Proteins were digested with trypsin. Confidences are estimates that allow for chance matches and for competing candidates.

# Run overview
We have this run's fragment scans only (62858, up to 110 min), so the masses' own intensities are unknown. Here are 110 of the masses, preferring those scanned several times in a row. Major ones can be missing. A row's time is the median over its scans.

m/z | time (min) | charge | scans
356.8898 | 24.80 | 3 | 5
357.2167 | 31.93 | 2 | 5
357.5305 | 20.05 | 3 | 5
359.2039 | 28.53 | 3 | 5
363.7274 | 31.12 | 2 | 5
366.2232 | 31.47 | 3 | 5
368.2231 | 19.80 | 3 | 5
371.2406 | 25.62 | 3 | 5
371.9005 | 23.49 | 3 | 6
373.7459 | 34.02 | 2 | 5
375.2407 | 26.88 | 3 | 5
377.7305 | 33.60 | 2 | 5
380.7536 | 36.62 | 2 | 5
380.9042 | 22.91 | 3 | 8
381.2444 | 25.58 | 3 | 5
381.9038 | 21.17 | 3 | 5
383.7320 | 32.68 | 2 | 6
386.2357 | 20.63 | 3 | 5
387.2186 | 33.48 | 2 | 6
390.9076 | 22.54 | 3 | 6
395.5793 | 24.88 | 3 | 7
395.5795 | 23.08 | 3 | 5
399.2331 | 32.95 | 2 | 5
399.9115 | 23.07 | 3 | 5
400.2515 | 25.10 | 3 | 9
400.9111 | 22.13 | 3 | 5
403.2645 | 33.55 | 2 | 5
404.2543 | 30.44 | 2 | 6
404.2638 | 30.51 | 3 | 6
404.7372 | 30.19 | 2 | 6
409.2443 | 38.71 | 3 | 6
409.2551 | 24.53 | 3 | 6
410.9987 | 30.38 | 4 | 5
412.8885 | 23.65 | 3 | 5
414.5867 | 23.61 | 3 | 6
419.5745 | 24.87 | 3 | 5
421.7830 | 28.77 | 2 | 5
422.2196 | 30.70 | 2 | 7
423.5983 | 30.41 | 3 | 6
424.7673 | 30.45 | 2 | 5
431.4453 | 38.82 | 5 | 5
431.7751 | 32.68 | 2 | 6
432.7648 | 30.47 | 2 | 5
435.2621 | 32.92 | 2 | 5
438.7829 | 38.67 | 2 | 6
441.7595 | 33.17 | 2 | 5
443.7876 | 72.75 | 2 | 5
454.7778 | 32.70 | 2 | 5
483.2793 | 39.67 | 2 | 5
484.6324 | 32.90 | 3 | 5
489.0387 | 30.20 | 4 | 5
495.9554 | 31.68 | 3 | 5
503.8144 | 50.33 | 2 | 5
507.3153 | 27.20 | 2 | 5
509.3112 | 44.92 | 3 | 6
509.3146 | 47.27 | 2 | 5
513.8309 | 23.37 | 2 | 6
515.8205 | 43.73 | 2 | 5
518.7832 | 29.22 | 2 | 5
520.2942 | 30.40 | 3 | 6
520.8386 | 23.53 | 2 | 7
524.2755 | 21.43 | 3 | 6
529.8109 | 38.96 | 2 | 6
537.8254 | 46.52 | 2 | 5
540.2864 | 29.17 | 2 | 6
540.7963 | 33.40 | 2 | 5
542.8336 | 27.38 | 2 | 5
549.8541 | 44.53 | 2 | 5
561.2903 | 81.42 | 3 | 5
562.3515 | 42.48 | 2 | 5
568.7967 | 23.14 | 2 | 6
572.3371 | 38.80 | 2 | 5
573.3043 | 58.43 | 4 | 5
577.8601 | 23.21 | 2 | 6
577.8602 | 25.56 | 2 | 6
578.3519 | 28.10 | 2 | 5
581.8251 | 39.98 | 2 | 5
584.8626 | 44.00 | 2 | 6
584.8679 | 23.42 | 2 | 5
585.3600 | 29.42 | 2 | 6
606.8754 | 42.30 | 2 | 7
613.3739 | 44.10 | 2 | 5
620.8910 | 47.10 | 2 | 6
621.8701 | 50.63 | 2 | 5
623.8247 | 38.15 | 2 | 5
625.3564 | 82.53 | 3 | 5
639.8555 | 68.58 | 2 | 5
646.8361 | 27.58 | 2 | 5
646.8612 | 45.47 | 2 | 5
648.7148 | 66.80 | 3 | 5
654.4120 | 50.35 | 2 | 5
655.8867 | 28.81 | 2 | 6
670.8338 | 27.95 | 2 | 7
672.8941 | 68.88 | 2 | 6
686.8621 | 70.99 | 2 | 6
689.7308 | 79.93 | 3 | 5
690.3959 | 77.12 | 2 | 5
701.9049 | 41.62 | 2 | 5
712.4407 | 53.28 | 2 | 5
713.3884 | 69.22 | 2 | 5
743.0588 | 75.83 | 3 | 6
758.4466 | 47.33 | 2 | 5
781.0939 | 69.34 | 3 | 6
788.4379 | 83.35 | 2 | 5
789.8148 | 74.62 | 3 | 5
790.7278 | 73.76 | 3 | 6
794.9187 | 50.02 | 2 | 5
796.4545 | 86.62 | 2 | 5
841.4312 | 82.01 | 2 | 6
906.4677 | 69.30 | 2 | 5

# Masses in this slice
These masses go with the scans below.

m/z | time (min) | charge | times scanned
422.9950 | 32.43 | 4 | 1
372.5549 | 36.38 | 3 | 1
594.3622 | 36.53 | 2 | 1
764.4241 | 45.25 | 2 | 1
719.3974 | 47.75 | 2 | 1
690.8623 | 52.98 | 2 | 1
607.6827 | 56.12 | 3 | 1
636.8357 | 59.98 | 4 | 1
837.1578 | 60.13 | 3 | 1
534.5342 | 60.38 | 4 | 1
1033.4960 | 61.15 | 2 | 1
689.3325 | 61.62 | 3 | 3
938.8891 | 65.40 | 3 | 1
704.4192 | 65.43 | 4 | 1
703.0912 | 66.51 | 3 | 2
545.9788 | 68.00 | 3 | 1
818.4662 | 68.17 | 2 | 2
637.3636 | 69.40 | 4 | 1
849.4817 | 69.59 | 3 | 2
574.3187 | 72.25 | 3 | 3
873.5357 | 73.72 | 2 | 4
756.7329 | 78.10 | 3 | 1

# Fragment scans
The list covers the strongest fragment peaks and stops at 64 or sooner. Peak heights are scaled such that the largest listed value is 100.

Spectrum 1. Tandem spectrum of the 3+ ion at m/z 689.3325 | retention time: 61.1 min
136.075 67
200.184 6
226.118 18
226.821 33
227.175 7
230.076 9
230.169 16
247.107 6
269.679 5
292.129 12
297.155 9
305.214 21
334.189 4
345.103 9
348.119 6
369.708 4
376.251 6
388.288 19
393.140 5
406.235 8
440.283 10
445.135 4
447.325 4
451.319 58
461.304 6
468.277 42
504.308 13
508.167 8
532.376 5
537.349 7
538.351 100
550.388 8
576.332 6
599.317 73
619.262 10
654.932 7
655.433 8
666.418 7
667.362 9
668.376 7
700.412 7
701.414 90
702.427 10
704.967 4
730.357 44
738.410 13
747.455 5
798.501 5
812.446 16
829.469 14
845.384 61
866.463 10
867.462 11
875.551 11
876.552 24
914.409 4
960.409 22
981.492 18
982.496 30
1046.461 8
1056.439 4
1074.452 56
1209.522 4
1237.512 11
Assignments: imm. Y 136.075; int(N(deam)N) 230.076; y2^2+ 269.679; int(YQ) 292.129; cleaved tag 305.214; int(DN(deam)N) 345.103; int(N(deam)NY) 393.140; y4-H2O^2+ 406.235; a1 440.283; y1 451.319; b1 468.277; int(DN(deam)NY) 508.167; y2 538.351; b2 599.317; y3 701.414; b3 730.357; y4-NH3 812.446; y4 829.469; b4 845.384; b5 960.409; a6 1046.461; b6-H2O 1056.439; b6 1074.452; a7 1209.522; b7 1237.512
Peptide: (tmtpro)-YMMDN(deam)NYQYSK(tmtpro) (95%)

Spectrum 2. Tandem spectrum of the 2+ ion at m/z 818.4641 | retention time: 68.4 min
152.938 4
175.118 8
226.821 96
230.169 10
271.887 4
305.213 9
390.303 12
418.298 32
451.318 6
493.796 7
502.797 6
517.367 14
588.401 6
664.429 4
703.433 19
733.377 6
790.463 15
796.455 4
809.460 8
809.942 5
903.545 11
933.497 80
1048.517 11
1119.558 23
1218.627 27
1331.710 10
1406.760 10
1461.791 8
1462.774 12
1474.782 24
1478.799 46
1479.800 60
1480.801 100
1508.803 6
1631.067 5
Assignments: y1 175.118; cleaved tag 305.213; a1 390.303; b1 418.298; b2 517.367; b3 588.401; b4 703.433; y6 733.377; b5 790.463; precursor-H2O^2+ 809.460; precursor-NH3^2+ 809.942; b6 903.545; y8 933.497; y9 1048.517; y10 1119.558; y11 1218.627; b11 1461.791
Peptide: (tmtpro)-LVADSITSQLER (99%)

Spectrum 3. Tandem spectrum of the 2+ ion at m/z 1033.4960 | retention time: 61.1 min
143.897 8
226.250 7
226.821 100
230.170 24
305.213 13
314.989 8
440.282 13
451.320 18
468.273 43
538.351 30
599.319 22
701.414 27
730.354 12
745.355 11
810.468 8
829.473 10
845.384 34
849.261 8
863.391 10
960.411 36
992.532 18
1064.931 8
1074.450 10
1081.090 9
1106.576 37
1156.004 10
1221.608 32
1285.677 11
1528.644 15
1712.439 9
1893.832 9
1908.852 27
Same neutral mass as scan 1, at another charge and at about the same time. Recurring here: that scan's b3, b4, b5, b6, y1, y2, y3 and y4.
Assignments: cleaved tag 305.213; a1 440.282; y1 451.320; b1 468.273; y2 538.351; b2 599.319; y3 701.414; b3 730.354; y4 829.473; b4 845.384; b5 960.411; y5 992.532; b6 1074.450; y6 1106.576; y7 1221.608; b9 1528.644
Peptide: (tmtpro)-YMMDN(deam)NYQYSK(tmtpro) (99%)

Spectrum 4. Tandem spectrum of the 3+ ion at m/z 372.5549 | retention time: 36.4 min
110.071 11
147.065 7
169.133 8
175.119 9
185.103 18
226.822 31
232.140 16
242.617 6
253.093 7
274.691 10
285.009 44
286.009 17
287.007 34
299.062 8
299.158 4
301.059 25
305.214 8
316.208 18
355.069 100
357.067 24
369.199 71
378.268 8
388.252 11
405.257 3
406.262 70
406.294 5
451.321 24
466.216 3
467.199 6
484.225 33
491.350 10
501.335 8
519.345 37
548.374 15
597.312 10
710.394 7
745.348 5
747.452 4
Assignments: imm. H 110.071; y1 175.119; y3^2+ 185.103; y2 232.140; y4^2+ 242.617; int(N(deam)H) 253.093; y5^2+ 299.158; cleaved tag 305.214; y3 369.199; a1 378.268; b1 406.262; y4-H2O 466.216; y4-NH3 467.199; y4 484.225; a2 491.350; b2-H2O 501.335; b2 519.345; y5 597.312; y6 710.394; b4 747.452
Peptide: (tmtpro)-TLIN(deam)HGR (99%)

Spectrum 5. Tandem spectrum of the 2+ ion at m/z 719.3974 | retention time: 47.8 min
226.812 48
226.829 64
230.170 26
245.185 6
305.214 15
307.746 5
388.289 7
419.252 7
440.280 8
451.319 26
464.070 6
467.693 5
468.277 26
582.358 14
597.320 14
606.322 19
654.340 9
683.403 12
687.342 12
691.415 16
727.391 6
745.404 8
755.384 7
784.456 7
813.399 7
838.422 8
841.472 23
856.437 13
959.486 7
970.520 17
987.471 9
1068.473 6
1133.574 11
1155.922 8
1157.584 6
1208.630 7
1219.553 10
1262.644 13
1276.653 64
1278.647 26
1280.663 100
Assignments: cleaved tag 305.214; a1 440.280; y1 451.319; b1 468.277; y2 582.358; b2 597.320; b3 654.340; y3 683.403; a4 727.391; b4 755.384; y4 784.456; b5-H2O 838.422; y5 841.472; b5 856.437; a6 959.486; y6 970.520; b6 987.471
Peptide: (tmtpro)-YEGTTMK(tmtpro) (99%)

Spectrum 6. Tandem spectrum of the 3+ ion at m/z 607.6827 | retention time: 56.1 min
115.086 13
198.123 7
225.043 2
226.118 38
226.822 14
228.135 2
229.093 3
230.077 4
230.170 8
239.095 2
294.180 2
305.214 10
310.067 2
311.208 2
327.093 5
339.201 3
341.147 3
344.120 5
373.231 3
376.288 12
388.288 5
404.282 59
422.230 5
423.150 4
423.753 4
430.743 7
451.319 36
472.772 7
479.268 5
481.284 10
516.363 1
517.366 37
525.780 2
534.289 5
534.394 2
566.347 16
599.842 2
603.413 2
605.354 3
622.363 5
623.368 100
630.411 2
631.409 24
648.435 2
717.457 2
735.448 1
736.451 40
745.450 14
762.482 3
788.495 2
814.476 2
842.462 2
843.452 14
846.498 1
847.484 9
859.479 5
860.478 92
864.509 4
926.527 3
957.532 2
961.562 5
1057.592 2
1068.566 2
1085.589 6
Assignments: int(PQ-CO) 198.123; int(PQ) 226.118; int(IN) 228.135; int(NN) 229.093; int(ND) 230.077; cleaved tag 305.214; int(PQI) 339.201; int(DPQ) 341.147; int(NND) 344.120; a1 376.288; b1 404.282; y5-H2O^2+ 423.753; y1 451.319; y6-NH3^2+ 472.772; y6^2+ 481.284; b2 517.366; y2 566.347; a3 603.413; y3-H2O 605.354; y3 623.368; b3 631.409; a4 717.457; y4 736.451; b4 745.450; b5-H2O 842.462; b5-NH3 843.452; y5-H2O 846.498; y5-NH3 847.484; b5 860.478; y5 864.509; b6 957.532; y6 961.562; a7 1057.592; b7-NH3 1068.566; b7 1085.589
Peptide: (tmtpro)-VINNDPQIGDK(tmtpro) (99%)

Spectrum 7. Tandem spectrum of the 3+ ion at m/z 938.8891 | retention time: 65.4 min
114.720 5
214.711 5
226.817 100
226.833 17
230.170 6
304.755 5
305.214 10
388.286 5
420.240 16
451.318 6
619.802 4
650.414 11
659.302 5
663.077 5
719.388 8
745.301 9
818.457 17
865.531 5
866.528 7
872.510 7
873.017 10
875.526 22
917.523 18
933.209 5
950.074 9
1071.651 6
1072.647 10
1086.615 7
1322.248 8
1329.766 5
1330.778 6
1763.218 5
Assignments: cleaved tag 305.214; b1 420.240; y1 451.318; y4 650.414; b4 719.388; b5 818.457; y11^2+ 865.531; b11^2+ 872.510; b11^2+ 13C 873.017; y6 875.526; b6 917.523; precursor-NH3^3+ 933.209; y8 1071.651
Peptide: (tmtpro)-N(deam)GELVVPAPEK(tmtpro)PVPQGAAK(tmtpro) (99%)

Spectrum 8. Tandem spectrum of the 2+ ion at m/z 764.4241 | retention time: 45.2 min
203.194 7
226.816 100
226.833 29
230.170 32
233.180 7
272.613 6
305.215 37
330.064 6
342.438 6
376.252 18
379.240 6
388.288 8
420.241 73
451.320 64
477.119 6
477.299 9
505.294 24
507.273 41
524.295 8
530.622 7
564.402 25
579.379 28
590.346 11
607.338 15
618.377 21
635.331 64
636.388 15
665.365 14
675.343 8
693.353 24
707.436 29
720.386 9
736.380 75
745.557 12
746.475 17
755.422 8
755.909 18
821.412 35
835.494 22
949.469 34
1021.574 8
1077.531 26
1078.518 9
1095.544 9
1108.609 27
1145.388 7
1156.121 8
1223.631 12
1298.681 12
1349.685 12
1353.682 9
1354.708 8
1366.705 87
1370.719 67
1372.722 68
Assignments: cleaved tag 305.215; b1 420.241; y1 451.320; b2 507.273; y2 579.379; b3-H2O 675.343; b3 693.353; y3 707.436; precursor-H2O^2+ 755.422; precursor-NH3^2+ 755.909; b4 821.412; y4 835.494; b5 949.469; y5 1021.574; b6 1077.531; y6 1108.609
Peptide: (tmtpro)-DSWQQQK(tmtpro) (99%)

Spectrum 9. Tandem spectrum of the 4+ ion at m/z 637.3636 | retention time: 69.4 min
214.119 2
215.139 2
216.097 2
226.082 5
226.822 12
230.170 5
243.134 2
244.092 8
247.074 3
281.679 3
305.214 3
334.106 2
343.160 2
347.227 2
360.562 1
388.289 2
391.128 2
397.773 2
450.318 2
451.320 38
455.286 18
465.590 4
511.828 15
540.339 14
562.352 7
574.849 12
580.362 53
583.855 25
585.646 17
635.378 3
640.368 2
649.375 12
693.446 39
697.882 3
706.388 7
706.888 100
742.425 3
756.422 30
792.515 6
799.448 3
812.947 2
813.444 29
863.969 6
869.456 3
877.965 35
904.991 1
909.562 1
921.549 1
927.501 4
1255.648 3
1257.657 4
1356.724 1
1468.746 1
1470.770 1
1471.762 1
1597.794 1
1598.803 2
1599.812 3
Assignments: int(VN) 214.119; int(IE-CO) 215.139; int(NE-CO) 216.097; int(NE-H2O) 226.082; int(IE) 243.134; int(NE) 244.092; int(MD) 247.074; y2-H2O^2+ 281.679; cleaved tag 305.214; int(SMD) 334.106; int(VNE) 343.160; y3^2+ 347.227; int(GSMD) 391.128; b2^2+ 397.773; y1 451.320; b3^2+ 455.286; b4^2+ 511.828; b5^2+ 540.339; y2-H2O 562.352; b6-H2O^2+ 574.849; y2 580.362; b6^2+ 583.855; b7-H2O^2+ 640.368; b7^2+ 649.375; y3 693.446; b8-H2O^2+ 697.882; b8^2+ 706.888; b9^2+ 756.422; y4 792.515; b10^2+ 813.444; b11-NH3^2+ 869.456; b11^2+ 877.965; b3 909.562; y5 921.549; b12^2+ 927.501
Peptide: (tmtpro)-GK(tmtpro)DLGSMDVNEVIEK(tmtpro) (99%)

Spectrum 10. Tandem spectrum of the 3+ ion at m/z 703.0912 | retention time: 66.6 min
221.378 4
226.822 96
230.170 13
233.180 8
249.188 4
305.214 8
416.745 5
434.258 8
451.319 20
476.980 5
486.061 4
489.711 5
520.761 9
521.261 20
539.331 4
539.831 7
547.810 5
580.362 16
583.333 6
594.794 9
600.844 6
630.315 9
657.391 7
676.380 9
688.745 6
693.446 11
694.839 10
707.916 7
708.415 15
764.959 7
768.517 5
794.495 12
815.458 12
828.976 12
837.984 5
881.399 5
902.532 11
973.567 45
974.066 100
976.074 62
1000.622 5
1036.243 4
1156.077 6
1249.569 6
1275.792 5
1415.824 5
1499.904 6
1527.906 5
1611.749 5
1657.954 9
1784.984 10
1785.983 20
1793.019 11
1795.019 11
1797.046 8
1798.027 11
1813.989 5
Assignments: cleaved tag 305.214; b4^2+ 416.745; b1 434.258; y1 451.319; y2 580.362; b8^2+ 600.844; b9^2+ 657.391; b3 676.380; y3 693.446; b10^2+ 707.916; y4 794.495; b4-NH3 815.458; b12^2+ 828.976; y9 1275.792; a11 1499.904; b11 1527.906
Peptide: (tmtpro)-EIERPVTALTIEK(tmtpro) (99%)

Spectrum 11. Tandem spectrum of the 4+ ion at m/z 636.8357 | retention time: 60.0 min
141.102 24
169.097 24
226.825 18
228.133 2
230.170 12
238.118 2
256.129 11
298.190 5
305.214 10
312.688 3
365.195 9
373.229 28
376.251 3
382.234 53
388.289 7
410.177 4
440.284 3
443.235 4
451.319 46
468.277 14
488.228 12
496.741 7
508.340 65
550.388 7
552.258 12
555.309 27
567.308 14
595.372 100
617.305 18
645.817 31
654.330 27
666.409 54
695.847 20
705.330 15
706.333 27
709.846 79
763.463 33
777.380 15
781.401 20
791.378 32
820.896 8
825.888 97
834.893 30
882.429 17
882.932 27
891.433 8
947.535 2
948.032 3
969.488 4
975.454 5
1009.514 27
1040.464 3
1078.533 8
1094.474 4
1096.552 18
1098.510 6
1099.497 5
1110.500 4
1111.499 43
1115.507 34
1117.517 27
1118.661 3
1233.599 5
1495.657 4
Assignments: int(PA-CO) 141.102; int(PA) 169.097; int(PAS-H2O) 238.118; int(PAS) 256.129; y3^2+ 298.190; cleaved tag 305.214; y5-H2O^2+ 373.229; y5^2+ 382.234; int(SHGQ) 410.177; a1 440.284; y1 451.319; b1 468.277; y2 508.340; b2 555.309; y3 595.372; b8^2+ 617.305; b9^2+ 645.817; y4 666.409; b10^2+ 709.846; y5 763.463; b4 781.401; b11^2+ 791.378; b12-H2O^2+ 825.888; b12^2+ 834.893; b13-H2O^2+ 882.429; b13-H2O^2+ 13C 882.932; b13^2+ 891.433; b6 1009.514; b7-H2O 1078.533; b7 1096.552; b8 1233.599
Peptide: (tmtpro)-YSPELDSHGQYSLPASGK(tmtpro) (99%)

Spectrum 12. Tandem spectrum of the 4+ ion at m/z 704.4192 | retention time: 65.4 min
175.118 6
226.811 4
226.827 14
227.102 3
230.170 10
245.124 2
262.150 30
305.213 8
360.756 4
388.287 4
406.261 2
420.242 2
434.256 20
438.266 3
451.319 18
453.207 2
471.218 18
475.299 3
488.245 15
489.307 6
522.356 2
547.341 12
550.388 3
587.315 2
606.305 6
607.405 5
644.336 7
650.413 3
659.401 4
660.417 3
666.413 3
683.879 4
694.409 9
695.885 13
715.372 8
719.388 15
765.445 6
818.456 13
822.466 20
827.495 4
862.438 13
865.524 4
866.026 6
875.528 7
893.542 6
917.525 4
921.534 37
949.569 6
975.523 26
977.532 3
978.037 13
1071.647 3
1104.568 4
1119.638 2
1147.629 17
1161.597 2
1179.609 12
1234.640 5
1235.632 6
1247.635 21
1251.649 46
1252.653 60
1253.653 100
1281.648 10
The same neutral mass as scan 7, at another charge and at about the same time. Recurring here: that scan's b4, b5, b6, y1, y4, y6, y8 and y11^2+.
Assignments: cleaved tag 305.213; b1 420.242; y6^2+ 438.266; y1 451.319; y2 522.356; b3 606.305; y4 650.413; b4 719.388; b5 818.456; y11^2+ 865.524; y11^2+ 13C 866.026; y6 875.528; b6 917.525; y13^2+ 949.569; y8 1071.647
Peptide: (tmtpro)-N(deam)GELVVPAPEK(tmtpro)PVPQGAAK(tmtpro) (90%)

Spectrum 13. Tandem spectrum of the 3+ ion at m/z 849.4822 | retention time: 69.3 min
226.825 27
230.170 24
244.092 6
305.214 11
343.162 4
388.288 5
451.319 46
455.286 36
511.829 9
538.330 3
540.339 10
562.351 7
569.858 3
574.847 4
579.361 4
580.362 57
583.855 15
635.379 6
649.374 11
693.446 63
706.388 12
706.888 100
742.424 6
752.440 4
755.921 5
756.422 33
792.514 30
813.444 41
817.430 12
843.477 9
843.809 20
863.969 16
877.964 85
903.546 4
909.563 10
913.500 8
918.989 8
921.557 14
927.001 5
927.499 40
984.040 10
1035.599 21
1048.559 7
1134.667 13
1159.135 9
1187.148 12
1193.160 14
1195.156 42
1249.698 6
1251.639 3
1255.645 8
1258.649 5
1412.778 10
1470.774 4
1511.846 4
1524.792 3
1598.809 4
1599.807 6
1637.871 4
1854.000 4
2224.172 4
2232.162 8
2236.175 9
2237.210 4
The same neutral mass as scan 9, at another charge and at about the same time. The peaks in common include scan 9's b10^2+, b11^2+, b12^2+, y1, y2, y3, y4 and y5.
Assignments: int(NE) 244.092; cleaved tag 305.214; int(VNE) 343.162; y1 451.319; b3^2+ 455.286; b4^2+ 511.829; b5^2+ 540.339; y2-H2O 562.351; b6-H2O^2+ 574.847; y2 580.362; b6^2+ 583.855; b7^2+ 649.374; y3 693.446; b8^2+ 706.888; b9^2+ 756.422; y4 792.514; b10^2+ 813.444; precursor-H2O^3+ 843.477; precursor-NH3^3+ 843.809; b11^2+ 877.964; y5-H2O 903.546; b3 909.563; b12-NH3^2+ 918.989; y5 921.557; b12^2+ 927.499; b13^2+ 984.040; y6 1035.599; b14^2+ 1048.559; y7 1134.667; y8 1249.698; b8 1412.778; b9 1511.846; y11 1524.792; y12 1637.871; b12 1854.000
Peptide: (tmtpro)-GK(tmtpro)DLGSMDVNEVIEK(tmtpro) (99%)

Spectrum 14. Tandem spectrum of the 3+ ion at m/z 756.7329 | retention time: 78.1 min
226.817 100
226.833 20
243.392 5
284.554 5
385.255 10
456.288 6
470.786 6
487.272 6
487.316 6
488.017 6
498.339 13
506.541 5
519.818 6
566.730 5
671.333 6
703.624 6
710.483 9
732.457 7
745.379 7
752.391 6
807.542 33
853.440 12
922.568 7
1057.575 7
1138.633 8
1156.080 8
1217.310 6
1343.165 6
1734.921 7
Assignments: y3 385.255; b2-CH4SO 487.316; y4 498.339; y6 710.483; b5 752.391; y7 807.542; b6 853.440; y8 922.568; y10 1138.633
Peptide: (tmtpro)-M(ox)VGSGTYNSEDPLVLPIR (90%)

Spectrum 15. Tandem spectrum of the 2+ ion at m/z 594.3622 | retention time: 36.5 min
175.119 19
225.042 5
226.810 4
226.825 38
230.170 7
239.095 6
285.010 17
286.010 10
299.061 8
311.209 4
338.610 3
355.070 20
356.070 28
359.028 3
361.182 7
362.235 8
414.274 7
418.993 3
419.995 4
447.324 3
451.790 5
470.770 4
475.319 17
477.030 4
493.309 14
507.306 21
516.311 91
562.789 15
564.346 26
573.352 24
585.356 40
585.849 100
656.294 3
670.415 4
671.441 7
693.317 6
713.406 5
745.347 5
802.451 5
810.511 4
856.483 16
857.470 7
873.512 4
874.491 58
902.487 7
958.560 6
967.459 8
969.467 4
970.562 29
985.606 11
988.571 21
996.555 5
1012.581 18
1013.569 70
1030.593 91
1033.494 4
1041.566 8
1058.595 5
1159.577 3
Assignments: y1 175.119; y3 361.182; b1 362.235; b5^2+ 414.274; a2 447.324; b2 475.319; b7^2+ 507.306; precursor-H2O^2+ 585.356; precursor-NH3^2+ 585.849; b4 671.441; y6 713.406; b5-NH3 810.511
Peptide: (tmtpro)-GLPVRGQ(deam)R (45%)

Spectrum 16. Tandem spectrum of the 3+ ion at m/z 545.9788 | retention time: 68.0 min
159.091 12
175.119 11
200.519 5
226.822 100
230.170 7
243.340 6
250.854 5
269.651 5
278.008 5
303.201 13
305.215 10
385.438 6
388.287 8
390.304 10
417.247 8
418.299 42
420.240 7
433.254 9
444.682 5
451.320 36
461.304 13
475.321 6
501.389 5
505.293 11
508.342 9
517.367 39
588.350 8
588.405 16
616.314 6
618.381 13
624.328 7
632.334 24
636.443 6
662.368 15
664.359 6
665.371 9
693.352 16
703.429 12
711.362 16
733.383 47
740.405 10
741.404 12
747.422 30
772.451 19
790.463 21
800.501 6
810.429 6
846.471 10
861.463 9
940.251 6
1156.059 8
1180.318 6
The same neutral mass as scan 2, at another charge and at about the same time. Shared peaks include scan 2's b1, b2, b3, b4, b5, y1 and y6.
Assignments: y1 175.119; cleaved tag 305.215; a1 390.304; y3 417.247; b1 418.299; b2 517.367; b3 588.405; y5 632.334; b4 703.429; y6 733.383; b5-H2O 772.451; b5 790.463; y7 846.471
Peptide: (tmtpro)-LVADSITSQLER (99%)

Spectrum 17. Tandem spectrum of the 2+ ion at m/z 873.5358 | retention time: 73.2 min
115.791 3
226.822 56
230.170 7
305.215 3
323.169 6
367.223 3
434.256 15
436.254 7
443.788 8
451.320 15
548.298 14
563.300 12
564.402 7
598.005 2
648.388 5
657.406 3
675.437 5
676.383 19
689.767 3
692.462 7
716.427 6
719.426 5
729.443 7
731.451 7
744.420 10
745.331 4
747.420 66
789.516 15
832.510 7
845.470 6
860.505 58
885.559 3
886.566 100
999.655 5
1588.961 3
Assignments: cleaved tag 305.215; int(PPQ) 323.169; b1 434.256; int(IPPQ) 436.254; y5^2+ 443.788; y1 451.320; b2 563.300; y2 564.402; a3 648.388; y3-NH3 675.437; b3 676.383; y3 692.462; a4 719.426; b4 747.420; y4 789.516; a5 832.510; b5 860.505; y5 886.566; y6 999.655
Peptide: (tmtpro)-EELAIPPQIK(tmtpro) (99%)

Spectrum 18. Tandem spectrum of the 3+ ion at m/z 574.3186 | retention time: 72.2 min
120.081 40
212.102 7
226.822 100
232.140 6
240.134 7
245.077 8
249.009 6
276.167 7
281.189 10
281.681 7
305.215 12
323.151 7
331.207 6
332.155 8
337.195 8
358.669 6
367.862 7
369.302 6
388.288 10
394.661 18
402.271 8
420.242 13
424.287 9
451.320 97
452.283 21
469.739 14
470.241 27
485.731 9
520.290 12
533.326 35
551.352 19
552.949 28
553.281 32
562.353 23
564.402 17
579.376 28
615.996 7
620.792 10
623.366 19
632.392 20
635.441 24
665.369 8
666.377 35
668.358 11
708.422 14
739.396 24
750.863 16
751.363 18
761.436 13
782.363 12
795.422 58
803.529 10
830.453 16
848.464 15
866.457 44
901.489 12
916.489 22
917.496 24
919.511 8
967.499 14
Assignments: imm. F 120.081; y2-NH3^2+ 281.681; cleaved tag 305.215; a1 424.287; y1 451.320; b1 452.283; b2 551.352; y2-NH3 562.353; y2 579.376; b3 666.377; y3 708.422; b4 795.422; b5 866.457
Peptide: (tmtpro)-FVDEAFEQK(tmtpro) (99%)
Likely interfering peptide: (tmtpro)-DLVESAPAALK(tmtpro)/3 at m/z 574.68, with b2 533.326; y2 564.402; b3 632.392; y3 635.441; b4 761.436; y5 803.529; b5 848.464; b6 919.511

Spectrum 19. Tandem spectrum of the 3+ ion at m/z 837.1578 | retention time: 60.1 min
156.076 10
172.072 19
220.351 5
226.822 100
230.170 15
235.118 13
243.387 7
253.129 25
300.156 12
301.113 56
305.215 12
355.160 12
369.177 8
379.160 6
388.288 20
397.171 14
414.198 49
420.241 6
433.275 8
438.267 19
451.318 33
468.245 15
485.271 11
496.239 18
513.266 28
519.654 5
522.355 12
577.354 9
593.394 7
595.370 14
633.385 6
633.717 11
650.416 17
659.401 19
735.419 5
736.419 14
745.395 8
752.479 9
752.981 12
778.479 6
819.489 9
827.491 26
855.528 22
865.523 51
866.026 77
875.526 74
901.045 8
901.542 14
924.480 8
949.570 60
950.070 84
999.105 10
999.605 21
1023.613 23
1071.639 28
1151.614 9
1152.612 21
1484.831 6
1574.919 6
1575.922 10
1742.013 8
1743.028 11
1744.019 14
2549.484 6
Against scan 7, this peptide measures about 305.19 Da lighter. Shared peaks include scan 7's y1, y4, y6, y8 and y11^2+. Shifted by that mass: that scan's b4 to 414.198, b5 to 513.266.
Assignments: b2 172.072; int(GEL) 300.156; b3 301.113; cleaved tag 305.215; b4-NH3 397.171; b4 414.198; y6^2+ 438.267; y1 451.318; a5 485.271; b5-NH3 496.239; b5 513.266; y2 522.355; y3 593.394; y4-NH3 633.385; y4 650.416; int(PEK(tmtpro)) 659.401; y9^2+ 752.479; y9^2+ 13C 752.981; y5 778.479; int(PAPEK(tmtpro)) 827.491; int(PEK(tmtpro)PV) 855.528; y11^2+ 865.523; y11^2+ 13C 866.026; y6 875.526; y12^2+ 901.045; y12^2+ 13C 901.542; y13^2+ 949.570; y13^2+ 13C 950.070; y14^2+ 999.105; y14^2+ 13C 999.605; y8 1071.639
Peptide: NGELVVPAPEK(tmtpro)PVPQGAAK(tmtpro) (99%)

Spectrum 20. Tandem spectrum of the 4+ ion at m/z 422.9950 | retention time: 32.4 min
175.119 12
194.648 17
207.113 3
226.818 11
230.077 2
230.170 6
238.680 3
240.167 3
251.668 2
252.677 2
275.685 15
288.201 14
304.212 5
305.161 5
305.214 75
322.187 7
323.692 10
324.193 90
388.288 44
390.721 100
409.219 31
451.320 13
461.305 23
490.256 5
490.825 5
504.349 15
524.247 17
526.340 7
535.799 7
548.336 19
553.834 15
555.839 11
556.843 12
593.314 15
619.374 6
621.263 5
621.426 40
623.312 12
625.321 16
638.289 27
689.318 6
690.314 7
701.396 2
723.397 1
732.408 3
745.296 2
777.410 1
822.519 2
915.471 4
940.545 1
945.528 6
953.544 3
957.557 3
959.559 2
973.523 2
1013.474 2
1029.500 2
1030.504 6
Assignments: y1 175.119; b2^2+ 252.677; y2-NH3 305.161; cleaved tag 305.214; y2 322.187; y3 409.219; b2 504.349; y4 524.247; b4^2+ 526.340; y6^2+ 535.799; y7^2+ 593.314; b3 619.374; y5-NH3 621.263; y5 638.289
Peptide: AK(tmtpro)DK(tmtpro)NDSFR (99%)

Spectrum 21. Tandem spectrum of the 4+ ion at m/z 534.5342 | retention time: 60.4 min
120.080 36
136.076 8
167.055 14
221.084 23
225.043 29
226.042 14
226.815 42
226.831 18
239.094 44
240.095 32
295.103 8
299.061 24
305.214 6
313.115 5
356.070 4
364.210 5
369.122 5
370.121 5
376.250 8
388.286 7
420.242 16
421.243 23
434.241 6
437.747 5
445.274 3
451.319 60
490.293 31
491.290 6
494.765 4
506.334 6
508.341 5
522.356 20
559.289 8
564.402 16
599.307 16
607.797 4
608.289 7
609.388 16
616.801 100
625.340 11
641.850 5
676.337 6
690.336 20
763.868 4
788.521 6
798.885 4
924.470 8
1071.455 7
Assignments: imm. F 120.080; cleaved tag 305.214; b3^2+ 364.210; b4^2+ 437.747; y1 451.319; b5^2+ 494.765; y2 522.356; b6^2+ 559.289; b7-H2O^2+ 607.797; b7-NH3^2+ 608.289; y3 609.388; b7^2+ 616.801; b8^2+ 690.336; b9^2+ 763.868
Peptide: (tmtpro)-RHEFNEDFFSAK(tmtpro) (99%)

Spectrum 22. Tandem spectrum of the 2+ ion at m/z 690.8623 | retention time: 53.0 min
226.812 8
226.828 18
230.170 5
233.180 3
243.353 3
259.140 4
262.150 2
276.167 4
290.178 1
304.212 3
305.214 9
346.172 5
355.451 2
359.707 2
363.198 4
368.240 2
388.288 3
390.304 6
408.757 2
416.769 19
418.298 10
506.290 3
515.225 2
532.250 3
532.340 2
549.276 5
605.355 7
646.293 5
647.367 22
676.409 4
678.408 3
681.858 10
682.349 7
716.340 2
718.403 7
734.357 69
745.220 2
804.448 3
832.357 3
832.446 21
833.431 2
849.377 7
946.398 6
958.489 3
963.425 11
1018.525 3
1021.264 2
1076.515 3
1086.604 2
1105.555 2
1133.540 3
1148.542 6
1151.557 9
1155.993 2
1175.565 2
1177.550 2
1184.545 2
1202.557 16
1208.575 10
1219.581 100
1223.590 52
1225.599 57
Assignments: y2-NH3 259.140; y2 276.167; cleaved tag 305.214; y3-NH3 346.172; y3 363.198; a1 390.304; b1 418.298; y4-NH3 532.250; b2 532.340; y4 549.276; y5-NH3 646.293; b3 647.367; precursor-H2O^2+ 681.858; precursor-NH3^2+ 682.349; y6-H2O 716.340; b4 718.403; y6 734.357; a5 804.448; y7-NH3 832.357; b5 832.446; y7 849.377; y8-NH3 946.398; y8 963.425; b6 1018.525; b7 1105.555
Peptide: (tmtpro)-LNDANWSTR (99%)

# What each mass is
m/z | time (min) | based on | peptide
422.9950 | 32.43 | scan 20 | AK(tmtpro)DK(tmtpro)NDSFR
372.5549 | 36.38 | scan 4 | (tmtpro)-TLIN(deam)HGR
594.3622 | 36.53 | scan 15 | (tmtpro)-GLPVRGQ(deam)R (only a guess)
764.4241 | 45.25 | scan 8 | (tmtpro)-DSWQQQK(tmtpro)
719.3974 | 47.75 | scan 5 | (tmtpro)-YEGTTMK(tmtpro)
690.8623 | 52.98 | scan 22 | (tmtpro)-LNDANWSTR
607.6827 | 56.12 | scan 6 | (tmtpro)-VINNDPQIGDK(tmtpro)
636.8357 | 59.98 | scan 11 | (tmtpro)-YSPELDSHGQYSLPASGK(tmtpro)
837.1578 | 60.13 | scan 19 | NGELVVPAPEK(tmtpro)PVPQGAAK(tmtpro)
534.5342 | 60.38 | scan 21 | (tmtpro)-RHEFNEDFFSAK(tmtpro)
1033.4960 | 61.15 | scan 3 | (tmtpro)-YMMDN(deam)NYQYSK(tmtpro)
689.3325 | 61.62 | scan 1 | (tmtpro)-YMMDN(deam)NYQYSK(tmtpro)
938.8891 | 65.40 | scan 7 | (tmtpro)-N(deam)GELVVPAPEK(tmtpro)PVPQGAAK(tmtpro)
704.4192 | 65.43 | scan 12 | (tmtpro)-N(deam)GELVVPAPEK(tmtpro)PVPQGAAK(tmtpro)
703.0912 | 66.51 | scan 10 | (tmtpro)-EIERPVTALTIEK(tmtpro)
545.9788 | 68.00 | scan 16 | (tmtpro)-LVADSITSQLER
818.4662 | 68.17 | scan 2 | (tmtpro)-LVADSITSQLER
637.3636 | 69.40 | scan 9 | (tmtpro)-GK(tmtpro)DLGSMDVNEVIEK(tmtpro)
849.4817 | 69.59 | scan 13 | (tmtpro)-GK(tmtpro)DLGSMDVNEVIEK(tmtpro)
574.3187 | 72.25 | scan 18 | (tmtpro)-FVDEAFEQK(tmtpro)
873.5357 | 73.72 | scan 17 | (tmtpro)-EELAIPPQIK(tmtpro)
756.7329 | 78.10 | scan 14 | (tmtpro)-M(ox)VGSGTYNSEDPLVLPIR